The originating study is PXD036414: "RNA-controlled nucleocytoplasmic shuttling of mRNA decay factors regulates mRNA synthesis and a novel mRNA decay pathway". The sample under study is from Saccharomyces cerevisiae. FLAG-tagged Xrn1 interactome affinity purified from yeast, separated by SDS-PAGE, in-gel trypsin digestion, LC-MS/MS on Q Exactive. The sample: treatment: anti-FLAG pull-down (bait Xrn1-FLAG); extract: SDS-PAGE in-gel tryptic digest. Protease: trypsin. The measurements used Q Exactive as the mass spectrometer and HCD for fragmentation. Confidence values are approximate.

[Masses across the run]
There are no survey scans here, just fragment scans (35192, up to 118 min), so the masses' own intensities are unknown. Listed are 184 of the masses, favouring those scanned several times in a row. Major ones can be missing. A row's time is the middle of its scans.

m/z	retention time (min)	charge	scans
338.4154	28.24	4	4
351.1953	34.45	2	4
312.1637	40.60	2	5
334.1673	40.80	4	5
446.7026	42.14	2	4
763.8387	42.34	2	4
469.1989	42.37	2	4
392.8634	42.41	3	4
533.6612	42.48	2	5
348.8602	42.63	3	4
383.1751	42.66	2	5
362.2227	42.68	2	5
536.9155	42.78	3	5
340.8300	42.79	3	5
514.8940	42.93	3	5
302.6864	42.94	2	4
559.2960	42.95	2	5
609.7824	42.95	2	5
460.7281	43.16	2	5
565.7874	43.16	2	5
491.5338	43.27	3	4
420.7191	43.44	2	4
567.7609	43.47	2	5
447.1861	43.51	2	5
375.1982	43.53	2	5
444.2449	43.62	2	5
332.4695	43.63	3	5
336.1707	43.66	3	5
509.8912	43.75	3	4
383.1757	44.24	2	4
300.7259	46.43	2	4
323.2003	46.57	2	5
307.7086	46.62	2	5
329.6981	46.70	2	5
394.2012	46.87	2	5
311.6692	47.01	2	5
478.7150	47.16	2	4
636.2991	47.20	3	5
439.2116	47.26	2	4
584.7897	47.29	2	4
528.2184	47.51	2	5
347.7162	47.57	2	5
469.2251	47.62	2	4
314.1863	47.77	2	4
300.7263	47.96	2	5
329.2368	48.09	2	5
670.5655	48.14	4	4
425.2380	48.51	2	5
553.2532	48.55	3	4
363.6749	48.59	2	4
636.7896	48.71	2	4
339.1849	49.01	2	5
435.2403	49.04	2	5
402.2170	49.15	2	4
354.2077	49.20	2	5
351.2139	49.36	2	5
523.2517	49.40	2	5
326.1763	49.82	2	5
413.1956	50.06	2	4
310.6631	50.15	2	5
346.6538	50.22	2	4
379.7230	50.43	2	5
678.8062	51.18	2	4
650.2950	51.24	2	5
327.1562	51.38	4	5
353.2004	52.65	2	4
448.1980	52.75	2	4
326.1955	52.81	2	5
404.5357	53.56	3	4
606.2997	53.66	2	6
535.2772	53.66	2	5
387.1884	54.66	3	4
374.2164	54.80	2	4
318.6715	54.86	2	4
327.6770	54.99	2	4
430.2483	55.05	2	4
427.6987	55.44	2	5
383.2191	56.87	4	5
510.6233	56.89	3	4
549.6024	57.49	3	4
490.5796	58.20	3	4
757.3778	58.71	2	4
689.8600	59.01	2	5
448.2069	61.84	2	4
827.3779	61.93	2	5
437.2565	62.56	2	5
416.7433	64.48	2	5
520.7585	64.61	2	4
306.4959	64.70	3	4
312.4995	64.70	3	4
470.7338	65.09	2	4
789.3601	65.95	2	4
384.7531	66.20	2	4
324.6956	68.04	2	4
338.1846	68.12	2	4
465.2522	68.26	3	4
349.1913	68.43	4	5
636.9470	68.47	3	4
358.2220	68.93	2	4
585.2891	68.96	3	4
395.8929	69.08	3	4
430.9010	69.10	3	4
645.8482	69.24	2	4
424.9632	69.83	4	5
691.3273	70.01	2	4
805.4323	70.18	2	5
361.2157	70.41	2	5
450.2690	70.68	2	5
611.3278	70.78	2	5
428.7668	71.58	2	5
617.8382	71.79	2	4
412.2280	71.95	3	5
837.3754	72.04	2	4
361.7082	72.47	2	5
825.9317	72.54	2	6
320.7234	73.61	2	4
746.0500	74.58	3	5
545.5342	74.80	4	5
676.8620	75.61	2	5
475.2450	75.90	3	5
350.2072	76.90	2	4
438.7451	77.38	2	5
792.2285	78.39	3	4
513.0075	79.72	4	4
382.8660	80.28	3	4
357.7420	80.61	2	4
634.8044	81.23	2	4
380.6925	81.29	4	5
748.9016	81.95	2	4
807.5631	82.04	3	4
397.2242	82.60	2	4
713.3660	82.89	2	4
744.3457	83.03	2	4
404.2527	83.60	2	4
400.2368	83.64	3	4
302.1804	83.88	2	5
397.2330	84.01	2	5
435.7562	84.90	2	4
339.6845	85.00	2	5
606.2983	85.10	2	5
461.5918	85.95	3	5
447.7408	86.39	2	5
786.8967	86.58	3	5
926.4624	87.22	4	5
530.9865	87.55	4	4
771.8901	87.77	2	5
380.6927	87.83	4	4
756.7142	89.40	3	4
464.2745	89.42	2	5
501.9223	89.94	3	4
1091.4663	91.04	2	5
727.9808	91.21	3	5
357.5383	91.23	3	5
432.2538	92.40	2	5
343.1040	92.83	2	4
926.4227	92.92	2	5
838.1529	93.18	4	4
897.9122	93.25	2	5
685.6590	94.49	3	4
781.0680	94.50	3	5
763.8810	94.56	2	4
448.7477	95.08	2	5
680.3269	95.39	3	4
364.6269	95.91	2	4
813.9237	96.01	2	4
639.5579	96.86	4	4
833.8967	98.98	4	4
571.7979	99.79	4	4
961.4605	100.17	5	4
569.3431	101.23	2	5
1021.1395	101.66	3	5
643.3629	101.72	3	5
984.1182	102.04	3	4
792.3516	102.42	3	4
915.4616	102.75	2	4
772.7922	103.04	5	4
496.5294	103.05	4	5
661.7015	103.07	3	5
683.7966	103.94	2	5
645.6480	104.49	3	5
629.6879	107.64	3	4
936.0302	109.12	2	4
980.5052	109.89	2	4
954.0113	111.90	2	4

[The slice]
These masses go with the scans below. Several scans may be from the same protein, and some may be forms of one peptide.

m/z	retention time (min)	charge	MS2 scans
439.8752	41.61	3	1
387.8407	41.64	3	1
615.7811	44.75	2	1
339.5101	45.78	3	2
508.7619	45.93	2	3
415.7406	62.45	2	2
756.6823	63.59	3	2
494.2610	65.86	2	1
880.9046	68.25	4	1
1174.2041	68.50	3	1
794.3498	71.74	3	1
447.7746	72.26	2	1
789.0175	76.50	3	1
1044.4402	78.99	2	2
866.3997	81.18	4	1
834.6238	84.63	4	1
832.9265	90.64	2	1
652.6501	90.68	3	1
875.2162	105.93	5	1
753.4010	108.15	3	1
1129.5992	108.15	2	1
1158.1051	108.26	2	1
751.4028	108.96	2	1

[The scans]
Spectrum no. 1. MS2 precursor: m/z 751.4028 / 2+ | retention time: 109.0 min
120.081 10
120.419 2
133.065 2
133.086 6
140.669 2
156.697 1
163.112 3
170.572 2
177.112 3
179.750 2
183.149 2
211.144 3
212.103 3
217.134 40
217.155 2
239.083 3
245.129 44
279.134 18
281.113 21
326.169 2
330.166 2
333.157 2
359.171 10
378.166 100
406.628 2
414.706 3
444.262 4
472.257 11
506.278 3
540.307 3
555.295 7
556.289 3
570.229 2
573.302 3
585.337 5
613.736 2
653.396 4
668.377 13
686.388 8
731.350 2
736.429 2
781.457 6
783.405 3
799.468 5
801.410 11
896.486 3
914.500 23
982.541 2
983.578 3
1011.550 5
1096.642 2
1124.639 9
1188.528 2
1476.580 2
Putative peptide: IPNFLTIDPIPFD
P(correct): 99%
Marked peaks: {"y3": 378.166, "internal-PF": 245.129, "internal-PF-CO": 217.134, "b8": 914.500, "y2": 281.113, "b6-H2O": 668.377, "b4": 472.257, "Imm-F": 120.081, "internal-PNF": 359.171, "b10": 1124.639, "b6": 686.388, "b7-H2O": 781.457, "b9": 1011.550, "b5": 585.337, "b7": 799.468, "a4": 444.262, "b8-H2O": 896.486, "b2": 211.144, "internal-PN": 212.103, "internal-PNFLT": 573.302, "a2": 183.149, "a10": 1096.642, "internal-IDP": 326.169, "internal-TID": 330.166}

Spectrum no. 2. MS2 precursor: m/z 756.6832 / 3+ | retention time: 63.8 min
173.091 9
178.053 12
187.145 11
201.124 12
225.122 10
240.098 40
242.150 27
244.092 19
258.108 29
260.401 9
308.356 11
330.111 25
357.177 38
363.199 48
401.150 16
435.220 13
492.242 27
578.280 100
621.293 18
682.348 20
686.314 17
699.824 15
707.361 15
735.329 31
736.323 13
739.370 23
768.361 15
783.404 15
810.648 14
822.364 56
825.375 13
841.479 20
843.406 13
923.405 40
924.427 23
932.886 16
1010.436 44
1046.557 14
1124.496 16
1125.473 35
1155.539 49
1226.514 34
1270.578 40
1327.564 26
Putative peptide: EQISNNVGVTTN[Deamidated]STSNEETSR
P(correct): 98%
Marked peaks: {"y7": 822.364, "y3": 363.199, "y9": 1010.436, "b2-H2O": 240.098, "y8": 923.405, "y10": 1125.473, "y11": 1226.514, "y6": 735.329, "b2": 258.108, "y4": 492.242, "internal-QI": 242.150, "y12": 1327.564, "b9-NH3": 924.427, "internal-NE": 244.092, "y5": 621.293, "b6": 686.314, "b7-NH3": 768.361, "b8-NH3": 825.375, "internal-IS": 201.124}

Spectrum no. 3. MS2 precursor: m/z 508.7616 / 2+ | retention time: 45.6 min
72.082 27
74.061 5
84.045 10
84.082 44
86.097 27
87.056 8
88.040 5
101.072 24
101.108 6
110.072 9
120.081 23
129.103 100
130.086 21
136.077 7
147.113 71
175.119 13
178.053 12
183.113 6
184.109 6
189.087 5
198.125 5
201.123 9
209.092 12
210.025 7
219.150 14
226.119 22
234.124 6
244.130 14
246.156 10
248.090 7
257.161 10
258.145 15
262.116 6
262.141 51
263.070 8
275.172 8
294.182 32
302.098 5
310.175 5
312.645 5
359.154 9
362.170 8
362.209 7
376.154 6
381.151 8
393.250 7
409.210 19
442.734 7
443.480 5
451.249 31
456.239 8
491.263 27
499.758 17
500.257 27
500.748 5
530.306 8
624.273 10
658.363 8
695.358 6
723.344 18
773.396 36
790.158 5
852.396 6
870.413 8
Putative peptide: DKDQHVFK
P(correct): 99%
Marked peaks: {"y1-H2O": 129.103, "y1": 147.113, "Imm-K-NH3": 84.082, "y6": 773.396, "y2": 294.182, "y7^2": 451.249, "Imm-V": 72.082, "Imm-Q": 101.072, "Imm-F": 120.081, "b2-H2O": 226.119, "y1-NH3": 130.086, "b6": 723.344, "parent-H2O^2": 499.758, "b2": 244.130, "Imm-Q-NH3": 84.045, "b5": 624.273, "b3": 359.154, "Imm-H": 110.072, "y5": 658.363, "internal-DQH": 381.151, "y4": 530.306, "b6^2": 362.170, "b7": 870.413, "y3": 393.250, "y7-NH3^2": 442.734, "Imm-K": 101.108, "b7-H2O": 852.396, "a1": 88.040, "b5^2": 312.645}

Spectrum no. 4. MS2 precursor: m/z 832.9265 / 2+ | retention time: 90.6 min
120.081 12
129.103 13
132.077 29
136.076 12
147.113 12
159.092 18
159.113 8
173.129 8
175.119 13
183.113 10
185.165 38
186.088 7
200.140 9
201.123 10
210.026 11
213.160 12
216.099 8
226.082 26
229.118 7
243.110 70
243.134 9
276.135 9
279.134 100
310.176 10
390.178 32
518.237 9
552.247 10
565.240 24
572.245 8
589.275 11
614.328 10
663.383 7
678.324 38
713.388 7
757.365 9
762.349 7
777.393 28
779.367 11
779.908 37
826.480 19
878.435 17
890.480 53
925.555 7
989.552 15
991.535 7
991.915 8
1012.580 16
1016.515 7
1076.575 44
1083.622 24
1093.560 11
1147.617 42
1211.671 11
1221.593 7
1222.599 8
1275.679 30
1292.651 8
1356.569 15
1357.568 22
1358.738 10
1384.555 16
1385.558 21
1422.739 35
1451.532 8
Putative peptide: NQFQASVLVIQM[Oxidation]DR
P(correct): 99%
Marked peaks: {"b2": 243.110, "y7": 890.480, "y9": 1076.575, "y10": 1147.617, "y5": 678.324, "internal-VL-CO": 185.165, "y12": 1422.739, "b3": 390.178, "y11": 1275.679, "y6": 777.393, "b2-NH3": 226.082, "y4": 565.240, "y10-CH4SO": 1083.622, "y7-CH4SO": 826.480, "y9-CH4SO": 1012.580, "y8": 989.552, "y1": 175.119, "Imm-F": 120.081, "internal-VL": 213.160, "b5": 589.275, "y11-CH4SO": 1211.671, "y12-CH4SO": 1358.738, "y5-CH4SO": 614.328, "b7-H2O": 757.365, "internal-QF": 276.135, "b4": 518.237, "b5-NH3": 572.245, "y8-CH4SO": 925.555}

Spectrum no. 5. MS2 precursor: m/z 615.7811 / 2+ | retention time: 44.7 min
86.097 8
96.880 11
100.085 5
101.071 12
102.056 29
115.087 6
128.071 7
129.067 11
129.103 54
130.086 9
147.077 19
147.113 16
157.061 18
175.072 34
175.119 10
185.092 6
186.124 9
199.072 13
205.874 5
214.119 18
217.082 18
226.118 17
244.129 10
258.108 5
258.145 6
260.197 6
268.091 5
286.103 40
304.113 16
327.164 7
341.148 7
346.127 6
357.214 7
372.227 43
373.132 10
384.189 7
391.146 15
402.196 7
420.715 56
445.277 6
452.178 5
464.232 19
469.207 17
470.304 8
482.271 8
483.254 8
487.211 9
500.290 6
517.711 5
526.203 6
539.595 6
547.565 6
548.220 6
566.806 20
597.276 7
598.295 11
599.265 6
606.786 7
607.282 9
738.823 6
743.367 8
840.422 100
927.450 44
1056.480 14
Putative peptide: SSESPQDQPQK
P(correct): 90%
Marked peaks: {"y7": 840.422, "y7^2": 420.715, "y1-H2O": 129.103, "y8": 927.450, "y3": 372.227, "b3-H2O": 286.103, "b2": 175.072, "Imm-E": 102.056, "a2": 147.077, "y8^2": 464.232, "b2-H2O": 157.061, "internal-SE": 217.082, "internal-PQ": 226.118, "internal-PQDQ": 469.207, "y1": 147.113, "b3": 304.113, "b4": 391.146, "y9": 1056.480, "internal-SE-H2O": 199.072, "Imm-Q": 101.071, "b4-H2O": 373.132, "y1-NH3": 130.086, "parent-H2O^2 13C": 607.282, "y6": 743.367, "y4-H2O": 482.271, "y4-NH3": 483.254, "internal-PQD": 341.148, "parent-H2O^2": 606.786, "y2-NH3": 258.145, "y4": 500.290, "internal-SP": 185.092}

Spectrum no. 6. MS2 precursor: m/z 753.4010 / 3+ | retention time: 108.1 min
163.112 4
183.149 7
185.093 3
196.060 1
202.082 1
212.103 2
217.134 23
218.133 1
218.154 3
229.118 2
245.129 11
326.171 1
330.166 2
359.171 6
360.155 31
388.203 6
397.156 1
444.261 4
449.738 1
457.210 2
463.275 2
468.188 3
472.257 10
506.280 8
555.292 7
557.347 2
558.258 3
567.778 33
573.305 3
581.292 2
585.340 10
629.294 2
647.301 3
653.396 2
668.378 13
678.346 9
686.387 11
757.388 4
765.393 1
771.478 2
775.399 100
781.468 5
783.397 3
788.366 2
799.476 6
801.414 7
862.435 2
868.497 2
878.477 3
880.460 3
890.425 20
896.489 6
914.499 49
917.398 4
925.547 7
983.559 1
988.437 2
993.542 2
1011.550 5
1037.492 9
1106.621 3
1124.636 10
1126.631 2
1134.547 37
Relative to scan 1, the neutral mass is about 756.39 Da heavier. The peaks in common include that scan's b4, b5, b6, b7, b8, b9 and b10. Moved by the same mass: scan 1's y2 to 1037.492 (y9 here), y3 to 1134.547 (y10 here).
Putative peptide: IPNFLTIDPIPFDPPSFEAK
P(correct): 98%
Marked peaks: {"y7": 775.399, "b8": 914.499, "y10": 1134.547, "y10^2": 567.778, "internal-PFD": 360.155, "internal-PF-CO": 217.134, "y8": 890.425, "b6-H2O": 668.378, "b6": 686.387, "internal-PF": 245.129, "b4": 472.257, "b10": 1124.636, "b5": 585.340, "y9": 1037.492, "y6": 678.346, "a2": 183.149, "y7^2": 388.203, "internal-PNF": 359.171, "b7": 799.476, "b8-H2O": 896.489, "b9": 1011.550, "b7-H2O": 781.468, "y7-H2O": 757.388, "a4": 444.261, "internal-PPSFE": 558.258, "internal-PS": 185.093, "internal-PNFLT": 573.305, "b10-H2O": 1106.621, "y3-NH3": 330.166, "internal-PN": 212.103, "b9-H2O": 993.542, "internal-ID": 229.118, "internal-PPSFEA": 629.294, "a7": 771.478, "y5": 581.292, "a5": 557.347, "internal-PFDP": 457.210, "a9": 983.559, "internal-IDP": 326.171}

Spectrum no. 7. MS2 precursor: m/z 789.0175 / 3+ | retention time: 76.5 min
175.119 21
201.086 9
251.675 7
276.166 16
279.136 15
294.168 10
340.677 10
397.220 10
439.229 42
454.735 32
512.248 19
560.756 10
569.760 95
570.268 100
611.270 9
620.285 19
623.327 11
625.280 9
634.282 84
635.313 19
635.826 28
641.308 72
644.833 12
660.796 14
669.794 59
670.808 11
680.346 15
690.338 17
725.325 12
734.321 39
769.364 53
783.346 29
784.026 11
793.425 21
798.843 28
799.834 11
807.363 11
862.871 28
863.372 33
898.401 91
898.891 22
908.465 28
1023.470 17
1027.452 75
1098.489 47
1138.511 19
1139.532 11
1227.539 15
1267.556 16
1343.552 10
Putative peptide: HRESLGLDDDEAEEQAMYTR
P(correct): 99%
Marked peaks: {"y4": 570.268, "b10^2": 569.760, "y7": 898.401, "b11^2": 634.282, "y8": 1027.452, "y5": 641.308, "b12^2": 669.794, "y6": 769.364, "y9": 1098.489, "y3": 439.229, "b13^2": 734.321, "b15^2 13C": 863.372, "b8^2": 454.735, "parent-NH3^3": 783.346, "b14^2": 798.843, "b15^2": 862.871, "b8": 908.465, "y1": 175.119, "b7": 793.425, "b9^2": 512.248, "b10": 1138.511, "y2": 276.166, "b11": 1267.556, "y10": 1227.539, "b6": 680.346, "b12-H2O^2": 660.796, "b5": 623.327, "b10-H2O^2": 560.756, "b2": 294.168, "b7^2": 397.220, "b6^2": 340.677, "b11-H2O^2": 625.280, "internal-EA": 201.086}

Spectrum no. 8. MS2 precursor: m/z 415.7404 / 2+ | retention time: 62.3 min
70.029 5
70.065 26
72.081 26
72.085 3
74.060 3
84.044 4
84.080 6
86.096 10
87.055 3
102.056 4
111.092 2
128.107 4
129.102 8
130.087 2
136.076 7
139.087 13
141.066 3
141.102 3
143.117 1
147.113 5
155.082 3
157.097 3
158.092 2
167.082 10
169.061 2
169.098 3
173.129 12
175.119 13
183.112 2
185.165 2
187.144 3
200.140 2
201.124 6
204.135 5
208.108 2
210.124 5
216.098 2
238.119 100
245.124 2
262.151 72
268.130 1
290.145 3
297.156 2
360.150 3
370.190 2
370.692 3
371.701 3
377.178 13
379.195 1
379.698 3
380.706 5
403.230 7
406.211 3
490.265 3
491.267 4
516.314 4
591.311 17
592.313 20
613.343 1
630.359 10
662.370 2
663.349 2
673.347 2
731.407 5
Putative peptide: VTNIIDR
P(correct): 50%
Alternatives: VTNILDR [50%]
Marked peaks (first sequence): {"Imm-V": 72.081, "y1": 175.119, "a2": 173.129, "Imm-L/I": 86.096, "y5": 630.359, "y3": 403.230, "b2": 201.124, "y6": 731.407, "y4": 516.314, "Imm-T": 74.060, "Imm-N": 87.055, "y2": 290.145, "y1-NH3": 158.092, "b3-H2O": 297.156, "b2-H2O": 183.112}

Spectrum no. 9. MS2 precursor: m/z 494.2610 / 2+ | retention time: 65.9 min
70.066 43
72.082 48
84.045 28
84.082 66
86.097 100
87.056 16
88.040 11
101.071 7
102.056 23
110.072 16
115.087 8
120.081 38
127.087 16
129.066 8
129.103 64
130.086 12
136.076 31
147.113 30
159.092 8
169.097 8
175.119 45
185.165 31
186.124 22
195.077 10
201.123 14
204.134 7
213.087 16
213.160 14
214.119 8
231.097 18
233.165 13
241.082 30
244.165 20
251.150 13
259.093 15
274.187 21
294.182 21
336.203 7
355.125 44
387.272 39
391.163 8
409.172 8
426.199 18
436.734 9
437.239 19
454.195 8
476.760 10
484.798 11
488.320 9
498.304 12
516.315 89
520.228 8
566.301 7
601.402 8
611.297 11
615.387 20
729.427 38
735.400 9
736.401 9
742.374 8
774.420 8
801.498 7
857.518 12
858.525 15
Putative peptide: EENVELVR
P(correct): 99%
Marked peaks: {"Imm-L/I": 86.097, "y4": 516.315, "Imm-V": 72.082, "y1": 175.119, "b3-H2O": 355.125, "y3": 387.272, "y6": 729.427, "internal-LV-CO": 185.165, "b2-H2O": 241.082, "Imm-E-H2O": 84.045, "a1": 102.056, "internal-NV-CO": 186.124, "y2": 274.187, "y5": 615.387, "a2": 231.097, "Imm-N": 87.056, "b2": 259.093, "internal-LV": 213.160, "y4-H2O": 498.304, "b4-H2O": 454.195, "internal-NV": 214.119}

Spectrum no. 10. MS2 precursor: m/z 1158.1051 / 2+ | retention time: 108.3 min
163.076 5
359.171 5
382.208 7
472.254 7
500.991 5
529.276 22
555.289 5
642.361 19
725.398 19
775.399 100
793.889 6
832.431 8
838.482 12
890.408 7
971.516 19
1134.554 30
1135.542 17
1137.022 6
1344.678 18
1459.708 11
Putative peptide: [Carbamidomethyl]-IPNFLTIDPIPFDPPSFEAK
P(correct): 40%
Marked peaks: {"y7": 775.399, "y10": 1134.554, "b4": 529.276, "b8": 971.516, "b6-H2O": 725.398, "b5": 642.361, "y12": 1344.678, "b7-H2O": 838.482, "y13": 1459.708, "b3": 382.208, "internal-PNFL": 472.254, "internal-PNF": 359.171}

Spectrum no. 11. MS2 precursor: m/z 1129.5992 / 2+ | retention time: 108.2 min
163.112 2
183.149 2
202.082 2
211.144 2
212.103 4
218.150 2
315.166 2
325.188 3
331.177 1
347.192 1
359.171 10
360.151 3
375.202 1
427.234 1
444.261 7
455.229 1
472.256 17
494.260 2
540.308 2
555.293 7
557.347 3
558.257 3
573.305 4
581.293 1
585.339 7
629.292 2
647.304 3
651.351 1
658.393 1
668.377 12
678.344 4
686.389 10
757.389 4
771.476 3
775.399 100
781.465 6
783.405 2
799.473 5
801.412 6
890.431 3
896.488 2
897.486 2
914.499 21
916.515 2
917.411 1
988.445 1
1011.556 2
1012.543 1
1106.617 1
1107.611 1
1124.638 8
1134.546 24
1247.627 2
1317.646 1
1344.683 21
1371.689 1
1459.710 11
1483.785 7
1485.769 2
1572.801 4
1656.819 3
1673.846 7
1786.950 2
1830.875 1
Same neutral mass as scan 6, in a different charge state and at about the same time. Recurring here: scan 6's b8, b9, b10, y5, y6, y7, y8 and y10.
Putative peptide: IPNFLTIDPIPFDPPSFEAK
P(correct): 90%
Marked peaks: {"y7": 775.399, "y10": 1134.546, "b8": 914.499, "y12": 1344.683, "b4": 472.256, "b6-H2O": 668.377, "y13": 1459.710, "internal-PNF": 359.171, "b6": 686.389, "b10": 1124.638, "a4": 444.261, "b13": 1483.785, "y15": 1673.846, "b5": 585.339, "b7-H2O": 781.465, "b7": 799.473, "internal-PN": 212.103, "y14": 1572.801, "y7-H2O": 757.389, "internal-PNFLT": 573.305, "y6": 678.344, "a5": 557.347, "internal-PPSFE": 558.257, "b3": 325.188, "a7": 771.476, "y8": 890.431, "y15-NH3": 1656.819, "y2": 218.150, "internal-PPSFEA": 629.292, "b8-H2O 13C": 897.486, "a2": 183.149, "b8-H2O": 896.488, "b2": 211.144, "b9": 1011.556, "y4": 494.260, "y11": 1247.627, "b10-NH3": 1107.611, "internal-NFL": 375.202, "b10-H2O": 1106.617, "b4-NH3": 455.229, "a6": 658.393, "y3": 347.192, "y5": 581.293}

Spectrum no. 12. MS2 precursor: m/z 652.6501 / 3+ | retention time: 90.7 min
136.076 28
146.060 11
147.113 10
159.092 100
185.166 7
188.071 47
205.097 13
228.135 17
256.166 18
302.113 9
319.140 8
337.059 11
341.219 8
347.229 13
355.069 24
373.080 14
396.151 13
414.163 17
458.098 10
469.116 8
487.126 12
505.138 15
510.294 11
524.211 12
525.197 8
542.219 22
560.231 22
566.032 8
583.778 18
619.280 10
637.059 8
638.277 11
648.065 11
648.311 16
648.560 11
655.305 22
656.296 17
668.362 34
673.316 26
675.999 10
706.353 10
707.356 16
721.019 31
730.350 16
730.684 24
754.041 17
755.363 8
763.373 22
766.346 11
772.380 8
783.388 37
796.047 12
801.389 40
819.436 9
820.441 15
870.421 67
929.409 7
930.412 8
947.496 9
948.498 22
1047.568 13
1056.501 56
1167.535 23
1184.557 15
Putative peptide: ESNTQIVQWSDGTYSLK
P(correct): 99%
Marked peaks: {"Imm-W": 159.092, "y8": 870.421, "y9": 1056.501, "y7": 783.388, "y6": 668.362, "Imm-Y": 136.076, "b6": 673.316, "y10-NH3": 1167.535, "b6-H2O": 655.305, "b5-H2O": 542.219, "b5": 560.231, "y10-H2O^2": 583.778, "internal-VQ": 228.135, "b4-H2O": 414.163, "y10": 1184.557, "y3": 347.229, "y4": 510.294, "y1": 147.113, "b7-NH3": 755.363, "b7": 772.380, "internal-QIV": 341.219}

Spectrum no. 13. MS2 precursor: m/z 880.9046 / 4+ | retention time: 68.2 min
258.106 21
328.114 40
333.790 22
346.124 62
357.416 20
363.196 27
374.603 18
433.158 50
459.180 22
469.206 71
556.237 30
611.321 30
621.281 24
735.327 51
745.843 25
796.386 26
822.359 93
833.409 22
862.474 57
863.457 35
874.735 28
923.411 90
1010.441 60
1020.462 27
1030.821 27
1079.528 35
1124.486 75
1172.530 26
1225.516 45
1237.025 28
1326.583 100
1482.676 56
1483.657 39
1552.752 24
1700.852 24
Relative to scan 2, the neutral mass is about 1252.56 Da heavier. Shared peaks include scan 2's y3, y5, y6, y7, y8 and y9.
Putative peptide: [Acetyl]-SSESPQDQPQKEQISNNVGVTTNSTSNEETSR
P(correct): 90%
Marked peaks: {"y12": 1326.583, "y7": 822.359, "y8": 923.411, "y10": 1124.486, "internal-PQDQ": 469.206, "b3": 346.124, "y9": 1010.441, "y14": 1482.676, "y6": 735.327, "b4": 433.158, "y11": 1225.516, "b3-H2O": 328.114, "y3": 363.196, "y5": 621.281}

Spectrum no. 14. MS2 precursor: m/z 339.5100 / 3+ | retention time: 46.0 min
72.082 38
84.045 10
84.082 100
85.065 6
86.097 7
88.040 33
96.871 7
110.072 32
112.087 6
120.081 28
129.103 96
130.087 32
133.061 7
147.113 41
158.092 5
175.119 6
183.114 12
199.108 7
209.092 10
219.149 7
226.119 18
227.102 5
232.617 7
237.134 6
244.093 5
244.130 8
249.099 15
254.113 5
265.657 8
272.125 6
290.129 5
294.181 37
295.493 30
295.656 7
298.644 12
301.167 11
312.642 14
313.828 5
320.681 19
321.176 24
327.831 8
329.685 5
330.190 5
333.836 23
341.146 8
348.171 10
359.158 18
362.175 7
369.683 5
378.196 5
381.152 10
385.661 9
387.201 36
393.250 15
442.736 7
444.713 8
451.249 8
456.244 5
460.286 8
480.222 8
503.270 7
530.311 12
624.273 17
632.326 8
Same neutral mass as scan 3, at another charge and at about the same time. The peaks in common include that scan's b5, b5^2, b6^2, y1, y2, y3, y4 and y7^2.
Putative peptide: DKDQHVFK
P(correct): 99%
Marked peaks: {"Imm-K-NH3": 84.082, "y1-H2O": 129.103, "y1": 147.113, "Imm-V": 72.082, "y2": 294.181, "y6^2": 387.201, "a1": 88.040, "Imm-H": 110.072, "y1-NH3": 130.087, "Imm-F": 120.081, "y5-NH3^2": 321.176, "parent-NH3^3": 333.836, "b2-H2O": 226.119, "b3": 359.158, "b5": 624.273, "y3": 393.250, "b5^2": 312.642, "y4": 530.311, "y7^3": 301.167, "internal-DQH": 381.152, "Imm-Q-NH3": 84.045, "internal-DQHV": 480.222, "b2": 244.130, "y4^2": 265.657, "y7^2": 451.249, "b3-H2O": 341.146, "b6^2": 362.175, "y7-NH3^2": 442.736, "internal-HV": 237.134, "y6-H2O^2": 378.196, "b2-NH3": 227.102, "y5^2": 329.685, "internal-DQ": 244.093}

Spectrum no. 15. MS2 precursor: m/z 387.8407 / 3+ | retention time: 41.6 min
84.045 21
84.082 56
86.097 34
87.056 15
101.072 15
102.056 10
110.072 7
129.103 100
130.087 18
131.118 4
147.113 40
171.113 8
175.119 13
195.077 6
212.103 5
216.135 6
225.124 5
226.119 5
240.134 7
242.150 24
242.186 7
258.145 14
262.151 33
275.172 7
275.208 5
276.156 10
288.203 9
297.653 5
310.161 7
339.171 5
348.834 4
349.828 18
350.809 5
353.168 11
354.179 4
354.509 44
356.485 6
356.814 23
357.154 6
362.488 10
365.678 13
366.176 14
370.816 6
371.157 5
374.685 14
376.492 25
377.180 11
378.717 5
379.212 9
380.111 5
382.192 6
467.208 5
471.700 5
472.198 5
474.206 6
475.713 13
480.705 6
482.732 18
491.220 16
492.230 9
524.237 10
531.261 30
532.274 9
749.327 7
Putative peptide: NPSDEKNDSR
P(correct): 90%
Marked peaks: {"Imm-K-NH3": 84.082, "y2": 262.151, "Imm-E-H2O": 84.045, "y9^3": 349.828, "y4": 491.220, "a1": 87.056, "y6^2": 374.685, "y6-NH3^2": 366.176, "y6-H2O^2": 365.678, "y8^2": 475.713, "y1": 175.119, "y3": 377.180, "Imm-E": 102.056, "y9^2": 524.237, "y5^2": 310.161, "b2-NH3": 195.077, "b2": 212.103}

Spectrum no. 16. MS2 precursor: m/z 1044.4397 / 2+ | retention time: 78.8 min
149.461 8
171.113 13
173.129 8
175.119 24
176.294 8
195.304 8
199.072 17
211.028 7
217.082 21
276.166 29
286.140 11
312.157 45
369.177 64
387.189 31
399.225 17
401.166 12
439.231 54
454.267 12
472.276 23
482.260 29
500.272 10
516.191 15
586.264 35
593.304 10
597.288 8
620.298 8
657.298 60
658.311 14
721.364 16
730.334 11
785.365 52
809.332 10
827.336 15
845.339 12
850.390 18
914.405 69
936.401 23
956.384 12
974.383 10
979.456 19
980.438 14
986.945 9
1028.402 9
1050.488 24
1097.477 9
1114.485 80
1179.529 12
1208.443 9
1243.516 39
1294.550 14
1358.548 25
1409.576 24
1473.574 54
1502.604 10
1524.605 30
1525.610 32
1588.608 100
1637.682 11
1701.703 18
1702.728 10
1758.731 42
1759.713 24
Compared with scan 7, the neutral mass is about 277.17 Da lighter. Shared peaks include scan 7's y1, y2 and y3.
Putative peptide: ESLGLDDDEAEEQAM[Oxidation]YTR
P(correct): 99%
Marked peaks: {"y13": 1588.608, "y9": 1114.485, "y7": 914.405, "b4-H2O": 369.177, "y5": 657.298, "y3": 439.231, "y12": 1473.574, "y6": 785.365, "b3-H2O": 312.157, "y15": 1758.731, "y10": 1243.516, "y4": 586.264, "y13-CH4SO 13C": 1525.610, "b4": 387.189, "y13-CH4SO": 1524.605, "y2": 276.166, "b5-H2O": 482.260, "y11": 1358.548, "y1": 175.119, "y9-CH4SO": 1050.488, "y12-CH4SO": 1409.576, "y16^2": 936.401, "a5": 472.276, "b2": 217.082, "y14": 1701.703, "b2-H2O": 199.072, "internal-LGLD": 399.225, "y6-CH4SO": 721.364, "b8-H2O": 827.336, "y11-CH4SO": 1294.550, "internal-LG": 171.113, "y10-CH4SO": 1179.529, "b9-H2O": 956.384, "internal-GLDD": 401.166, "b8": 845.339, "b7": 730.334, "internal-GLD": 286.140, "y5-CH4SO": 593.304, "b9": 974.383, "b5": 500.272, "b14": 1502.604, "y9-NH3": 1097.477, "b6-H2O": 597.288}

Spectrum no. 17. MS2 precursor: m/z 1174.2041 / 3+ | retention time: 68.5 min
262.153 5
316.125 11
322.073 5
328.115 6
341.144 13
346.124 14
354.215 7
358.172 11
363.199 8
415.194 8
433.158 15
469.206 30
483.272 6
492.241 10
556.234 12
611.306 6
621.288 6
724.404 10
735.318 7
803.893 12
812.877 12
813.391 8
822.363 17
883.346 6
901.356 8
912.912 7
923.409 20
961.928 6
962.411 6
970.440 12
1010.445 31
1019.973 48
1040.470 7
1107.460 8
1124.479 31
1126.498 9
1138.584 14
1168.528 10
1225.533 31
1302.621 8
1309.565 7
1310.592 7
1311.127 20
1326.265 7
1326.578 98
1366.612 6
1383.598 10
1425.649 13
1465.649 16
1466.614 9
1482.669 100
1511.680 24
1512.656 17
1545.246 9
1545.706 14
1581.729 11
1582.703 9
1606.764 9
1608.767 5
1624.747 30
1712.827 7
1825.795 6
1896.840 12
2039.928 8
The same neutral mass as scan 13, at another charge and at about the same time. Recurring here: scan 13's y6, y7, y8, y9, y10, y11, y12 and y14.
Putative peptide: [Acetyl]-SSESPQDQPQKEQISNNVGVTTNSTSNEETSR
P(correct): 99%
Marked peaks: {"y14": 1482.669, "y12": 1326.578, "b18^2": 1019.973, "y11": 1225.533, "y9": 1010.445, "y10": 1124.479, "internal-PQDQ": 469.206, "b14": 1624.747, "b13": 1511.680, "y8": 923.409, "y7": 822.363, "y14-NH3": 1465.649, "b4": 433.158, "b3": 346.124, "y13": 1425.649, "internal-PQD": 341.144, "y18": 1896.840, "b14^2": 812.877, "b17^2": 970.440, "internal-SNN": 316.125, "y15": 1581.729, "internal-PQKEQI": 724.404, "y4": 492.241, "b12": 1383.598, "parent-NH3^3": 1168.528, "b14-H2O": 1606.764, "b8": 901.356, "internal-SNNV": 415.194, "y3": 363.199, "y10-NH3": 1107.460, "y6": 735.318, "y12-NH3": 1309.565, "internal-PQK": 354.215, "b16": 1825.795, "b17-NH3^2": 961.928, "b3-H2O": 328.115, "y5": 621.288, "b8-H2O": 883.346, "y2": 262.153}

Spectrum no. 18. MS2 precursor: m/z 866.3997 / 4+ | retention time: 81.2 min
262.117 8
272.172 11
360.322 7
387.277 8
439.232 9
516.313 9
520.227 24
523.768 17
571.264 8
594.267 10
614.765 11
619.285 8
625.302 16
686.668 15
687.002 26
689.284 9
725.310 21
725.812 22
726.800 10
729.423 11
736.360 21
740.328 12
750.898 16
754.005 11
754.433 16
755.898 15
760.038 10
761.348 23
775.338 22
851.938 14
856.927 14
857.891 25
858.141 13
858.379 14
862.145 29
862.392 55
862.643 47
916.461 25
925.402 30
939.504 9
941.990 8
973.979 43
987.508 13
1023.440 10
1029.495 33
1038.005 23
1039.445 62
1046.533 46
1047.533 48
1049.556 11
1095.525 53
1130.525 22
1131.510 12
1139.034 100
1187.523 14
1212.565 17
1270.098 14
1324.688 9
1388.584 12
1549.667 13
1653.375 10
Relative to scan 9, the neutral mass is about 2475.06 Da heavier. Recurring here: scan 9's y3, y4 and y6.
Putative peptide: KFYGEDANNFSDQDETTHTFKEENVELVR
P(correct): 99%
Marked peaks: {"y19^2": 1139.034, "b9": 1039.445, "parent-NH3^4 13C": 862.392, "y18^2": 1095.525, "parent-NH3^4 13C2": 862.643, "y16^2": 973.979, "y17-NH3^2": 1029.495, "b8": 925.402, "parent-NH3^4": 862.145, "y15^2": 916.461, "b9^2": 520.227, "y17^2": 1038.005, "y19-NH3^2": 1130.525, "y20^2": 1212.565, "y12^2": 750.898, "b5": 625.302, "y14^2": 851.938, "y8": 987.508, "b6": 740.328, "b12": 1388.584, "y6": 729.423, "b3": 439.232, "y4": 516.313, "internal-NF": 262.117, "y3": 387.277}

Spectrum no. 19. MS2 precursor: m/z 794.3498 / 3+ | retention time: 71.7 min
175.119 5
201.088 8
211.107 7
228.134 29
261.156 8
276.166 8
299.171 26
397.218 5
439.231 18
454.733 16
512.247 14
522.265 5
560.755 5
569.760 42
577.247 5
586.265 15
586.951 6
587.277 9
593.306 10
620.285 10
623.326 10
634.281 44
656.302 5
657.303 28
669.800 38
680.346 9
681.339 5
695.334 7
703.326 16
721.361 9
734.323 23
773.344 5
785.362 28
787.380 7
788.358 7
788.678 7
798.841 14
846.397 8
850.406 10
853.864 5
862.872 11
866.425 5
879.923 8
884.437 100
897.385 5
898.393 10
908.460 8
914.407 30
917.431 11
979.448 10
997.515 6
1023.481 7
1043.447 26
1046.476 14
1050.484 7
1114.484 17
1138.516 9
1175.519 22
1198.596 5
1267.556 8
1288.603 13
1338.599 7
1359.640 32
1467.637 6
Compared with scan 7, the neutral mass is about 16.00 Da heavier. The peaks in common include scan 7's b11^2, b12^2, b13^2, b14^2, b15^2, y1, y2 and y3. Shifted by that mass: that scan's y4 to 586.265, y5 to 657.303, y6 to 785.362, y7 to 914.407, y8 to 1043.447.
Putative peptide: HRESLGLDDDEAEEQAM[Oxidation]YTR
P(correct): 99%
Marked peaks: {"b11^2": 634.281, "b10^2": 569.760, "b12^2": 669.800, "y7": 914.407, "y5": 657.303, "y6": 785.362, "y8": 1043.447, "b13^2": 734.323, "y3": 439.231, "y9": 1114.484, "b8^2": 454.733, "y4": 586.265, "b9^2": 512.247, "b14^2": 798.841, "b15^2": 862.872, "b5": 623.326, "y5-CH4SO": 593.306, "y7-CH4SO": 850.406, "y8-CH4SO": 979.448, "b16^2": 898.393, "b6": 680.346, "b10": 1138.516, "y6-CH4SO": 721.361, "y2": 276.166, "internal-EA": 201.088, "b11": 1267.556, "b8": 908.460, "b12": 1338.599, "b9": 1023.481, "parent-NH3^3": 788.678, "y9-CH4SO": 1050.484, "b13": 1467.637, "y1": 175.119, "b7^2": 397.218, "y7-NH3": 897.385, "b10-H2O^2": 560.755, "b15-H2O^2": 853.864, "y4-CH4SO": 522.265}
Probable second peptide in the scan: VQALEEANNDLENK (2+), giving b2 228.134, y2 261.156, b3 299.171, y7 846.397, y8 917.431, y9 1046.476, y10 1175.519, y11 1288.603, y12 1359.640

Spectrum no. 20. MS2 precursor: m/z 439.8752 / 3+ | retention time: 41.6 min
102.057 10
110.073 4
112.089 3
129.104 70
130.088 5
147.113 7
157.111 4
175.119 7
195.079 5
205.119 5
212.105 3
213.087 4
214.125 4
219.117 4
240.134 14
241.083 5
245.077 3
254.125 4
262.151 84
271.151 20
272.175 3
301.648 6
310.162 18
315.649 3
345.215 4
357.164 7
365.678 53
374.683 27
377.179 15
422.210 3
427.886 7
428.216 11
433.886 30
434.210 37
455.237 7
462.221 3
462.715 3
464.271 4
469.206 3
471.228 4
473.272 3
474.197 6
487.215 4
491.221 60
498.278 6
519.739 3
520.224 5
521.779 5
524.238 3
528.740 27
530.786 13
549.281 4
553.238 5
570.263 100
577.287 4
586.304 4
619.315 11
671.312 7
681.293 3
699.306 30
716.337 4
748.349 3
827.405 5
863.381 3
Relative to scan 15, the neutral mass is about 156.10 Da heavier. Recurring here: that scan's y1, y2, y3, y4, y5^2, y6^2 and y9^2.
Putative peptide: RNPSDEKNDSR
P(correct): 99%
Marked peaks: {"b5": 570.263, "y2": 262.151, "y4": 491.221, "y6-H2O^2": 365.678, "b6": 699.306, "b9^2": 528.740, "y6^2": 374.683, "b2": 271.151, "y5^2": 310.162, "y3": 377.179, "y5": 619.315, "b4": 455.237, "y1": 175.119, "a6": 671.312, "y5-NH3^2": 301.648, "y4-NH3": 474.197, "b9-NH3^2": 520.224, "b5-NH3": 553.238, "b7": 827.405, "b4-H2O^2": 219.117, "internal-DEKN": 487.215, "b2-NH3": 254.125, "b8^2": 471.228, "internal-DE": 245.077, "y7": 863.381, "b8-H2O^2": 462.221, "internal-NP": 212.105, "y9^2": 524.238, "b8-NH3^2": 462.715, "b6-H2O": 681.293, "b9-H2O^2": 519.739}

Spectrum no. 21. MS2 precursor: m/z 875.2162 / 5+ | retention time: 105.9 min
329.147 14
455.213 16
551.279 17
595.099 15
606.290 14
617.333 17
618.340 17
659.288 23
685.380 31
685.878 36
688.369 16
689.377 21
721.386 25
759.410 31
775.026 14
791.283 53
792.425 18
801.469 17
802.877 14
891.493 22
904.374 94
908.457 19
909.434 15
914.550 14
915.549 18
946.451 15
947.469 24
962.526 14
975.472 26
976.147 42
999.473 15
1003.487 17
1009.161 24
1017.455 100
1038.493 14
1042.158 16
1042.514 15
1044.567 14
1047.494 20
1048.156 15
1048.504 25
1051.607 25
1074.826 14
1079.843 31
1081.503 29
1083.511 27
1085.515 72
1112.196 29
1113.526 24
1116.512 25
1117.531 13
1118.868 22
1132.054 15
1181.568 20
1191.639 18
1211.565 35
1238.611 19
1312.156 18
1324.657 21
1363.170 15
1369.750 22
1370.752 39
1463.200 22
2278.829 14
Putative peptide: VGEEC[Carbamidomethyl]TDILVNDTSNTFLTVSHDQQELIQC[Carbamidomethyl]YEGGEIKK isolated at M+2
P(correct): 55%
Alternatives: VGEEC[Carbamidomethyl]TDILVNDTSN[Deamidated]TFLTVSHDQQELIQC[Carbamidomethyl]YEGGEIKK isolated at M+1 [25%]
Marked peaks (first sequence): {"b9": 1017.455, "b8": 904.374, "y28^3": 1085.515, "b7": 791.283, "y10": 1211.565, "y18^2": 1081.503, "y9": 1083.511, "y25^3": 975.472, "b10": 1116.512, "y26^3": 1009.161, "y11": 1324.657, "y20^2": 1181.568, "y27^3": 1047.494, "y23^3": 908.457, "y24^3": 946.451, "internal-VND": 329.147, "y10^2": 606.290}

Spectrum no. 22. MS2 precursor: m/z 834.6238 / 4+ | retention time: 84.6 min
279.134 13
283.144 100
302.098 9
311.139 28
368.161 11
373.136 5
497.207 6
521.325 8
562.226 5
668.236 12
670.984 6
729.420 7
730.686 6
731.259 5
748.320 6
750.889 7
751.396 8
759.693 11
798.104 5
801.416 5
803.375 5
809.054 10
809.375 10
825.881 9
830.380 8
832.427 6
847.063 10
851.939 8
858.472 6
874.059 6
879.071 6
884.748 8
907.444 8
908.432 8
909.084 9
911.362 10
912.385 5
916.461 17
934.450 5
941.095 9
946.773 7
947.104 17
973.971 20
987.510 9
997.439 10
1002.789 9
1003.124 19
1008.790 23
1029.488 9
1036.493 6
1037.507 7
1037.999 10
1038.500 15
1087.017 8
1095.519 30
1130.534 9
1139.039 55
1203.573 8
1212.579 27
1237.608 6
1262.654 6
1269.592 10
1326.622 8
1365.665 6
Putative peptide: FYGEDANNFSDQDETTHTFKEENVELVR isolated at M+1
P(correct): 85%
Alternatives: FYGEDAN[Deamidated]NFSDQDETTHTFKEENVELVR [10%]
Marked peaks (first sequence): {"a2": 283.144, "y19^2": 1139.039, "y18^2": 1095.519, "b2": 311.139, "y20^2": 1212.579, "y26^3": 1008.790, "y16^2": 973.971, "y15^2": 916.461, "y24^3 13C": 947.104, "y17^2 13C": 1038.500, "y19^3": 759.693, "b3": 368.161, "b8": 911.362, "y21^2": 1269.592, "y17^2": 1037.999, "y8": 987.510, "y19-NH3^2": 1130.534, "y17-NH3^2": 1029.488, "internal-GED": 302.098, "y20-H2O^2": 1203.573, "y12^2 13C": 751.396, "y23^3": 908.432, "y14^2": 851.939, "y18-NH3^2": 1087.017, "y22^3": 884.748, "y22^2": 1326.622, "y15-H2O^2": 907.444, "y12^2": 750.889, "y24^3": 946.773, "y6": 729.420, "b4": 497.207, "y18^3": 730.686, "y7": 858.472, "y10": 1262.654, "internal-QDE": 373.136, "y13^2": 801.416}

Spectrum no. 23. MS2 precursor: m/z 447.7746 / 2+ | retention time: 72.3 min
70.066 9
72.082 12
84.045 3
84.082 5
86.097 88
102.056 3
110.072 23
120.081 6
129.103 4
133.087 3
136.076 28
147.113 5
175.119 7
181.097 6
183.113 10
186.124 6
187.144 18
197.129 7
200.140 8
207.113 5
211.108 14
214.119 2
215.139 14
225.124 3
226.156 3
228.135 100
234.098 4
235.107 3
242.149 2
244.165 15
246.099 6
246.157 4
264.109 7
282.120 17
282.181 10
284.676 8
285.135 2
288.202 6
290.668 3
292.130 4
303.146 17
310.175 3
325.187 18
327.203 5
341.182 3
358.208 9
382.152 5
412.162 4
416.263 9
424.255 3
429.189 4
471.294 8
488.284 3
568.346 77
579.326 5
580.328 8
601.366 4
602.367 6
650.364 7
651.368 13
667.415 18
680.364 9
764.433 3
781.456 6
Putative peptide: LNVPLNPK
P(correct): 99%
Marked peaks: {"b2": 228.135, "Imm-L/I": 86.097, "y5": 568.346, "y6": 667.415, "internal-PLN": 325.187, "y2": 244.165, "b2-NH3": 211.108, "Imm-V": 72.082, "y3": 358.208, "Imm-P": 70.066, "a2": 200.140, "y4": 471.294, "y5^2": 284.676, "internal-VP": 197.129, "internal-NV-CO": 186.124, "y7": 781.456, "Imm-K-NH3": 84.082, "b3": 327.203, "y1": 147.113, "y1-H2O": 129.103, "b3-NH3": 310.175, "y3-NH3": 341.182, "y2-H2O": 226.156, "y7-NH3": 764.433, "b4": 424.255, "internal-NV": 214.119}

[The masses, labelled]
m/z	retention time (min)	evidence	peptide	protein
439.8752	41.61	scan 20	RNPSDEKNDSR	TY1B-PR1 (or a close relative)
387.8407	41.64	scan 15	NPSDEKNDSR	TY1B-PR1 (or a close relative)
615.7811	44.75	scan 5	SSESPQDQPQK	LEO1
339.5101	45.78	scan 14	DKDQHVFK	LEO1
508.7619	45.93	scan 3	DKDQHVFK	LEO1
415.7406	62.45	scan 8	VTNIIDR (I or L uncertain)	TY1B-PR1 (or a close relative)
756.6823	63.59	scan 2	EQISNNVGVTTN[Deamidated]STSNEETSR	LEO1
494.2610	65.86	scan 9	EENVELVR	LEO1
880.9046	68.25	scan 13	[Acetyl]-SSESPQDQPQKEQISNNVGVTTNSTSNEETSR	LEO1
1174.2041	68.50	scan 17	[Acetyl]-SSESPQDQPQKEQISNNVGVTTNSTSNEETSR	LEO1
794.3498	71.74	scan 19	HRESLGLDDDEAEEQAM[Oxidation]YTR	LEO1
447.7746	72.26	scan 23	LNVPLNPK	TY1B-PR1 (or a close relative)
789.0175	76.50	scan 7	HRESLGLDDDEAEEQAMYTR	LEO1
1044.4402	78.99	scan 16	ESLGLDDDEAEEQAM[Oxidation]YTR	LEO1
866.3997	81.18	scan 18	KFYGEDANNFSDQDETTHTFKEENVELVR	LEO1
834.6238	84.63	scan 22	FYGEDANNFSDQDETTHTFKEENVELVR isolated at M+1	LEO1
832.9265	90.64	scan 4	NQFQASVLVIQM[Oxidation]DR	TY1B-PR1 (or a close relative)
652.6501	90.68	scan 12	ESNTQIVQWSDGTYSLK	LEO1
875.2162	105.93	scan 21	VGEEC[Carbamidomethyl]TDILVNDTSNTFLTVSHDQQELIQC[Carbamidomethyl]YEGGEIKK isolated at M+2 (uncertain)	LEO1, if the peptide is right
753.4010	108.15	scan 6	IPNFLTIDPIPFDPPSFEAK	LEO1
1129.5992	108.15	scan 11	IPNFLTIDPIPFDPPSFEAK	LEO1
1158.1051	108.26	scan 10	[Carbamidomethyl]-IPNFLTIDPIPFDPPSFEAK (only a guess)	LEO1, if the peptide is right
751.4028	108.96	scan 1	IPNFLTIDPIPFD	LEO1

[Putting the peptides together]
- Scans 1, 2, 3, 5, 6, 7, 9, 11, 12, 13, 14, 16, 17, 18, 19 and 22: 12 peptides of RNA polymerase-associated protein LEO1 (LEO1, P38439). These scans cover residues 2-33, 102-150, 173-192 and 224-248 of its 464 residues. Scans 10 and 21 may belong here too.
- Scans 4, 8, 15, 20 and 23: 5 peptides of Transposon Ty1-PR1 Gag-Pol polyprotein (TY1B-PR1, P0C2I9). These scans cover residues 290-296, 362-372, 724-737 and 1496-1503 of its 1755 residues. Each could also come from a close relative.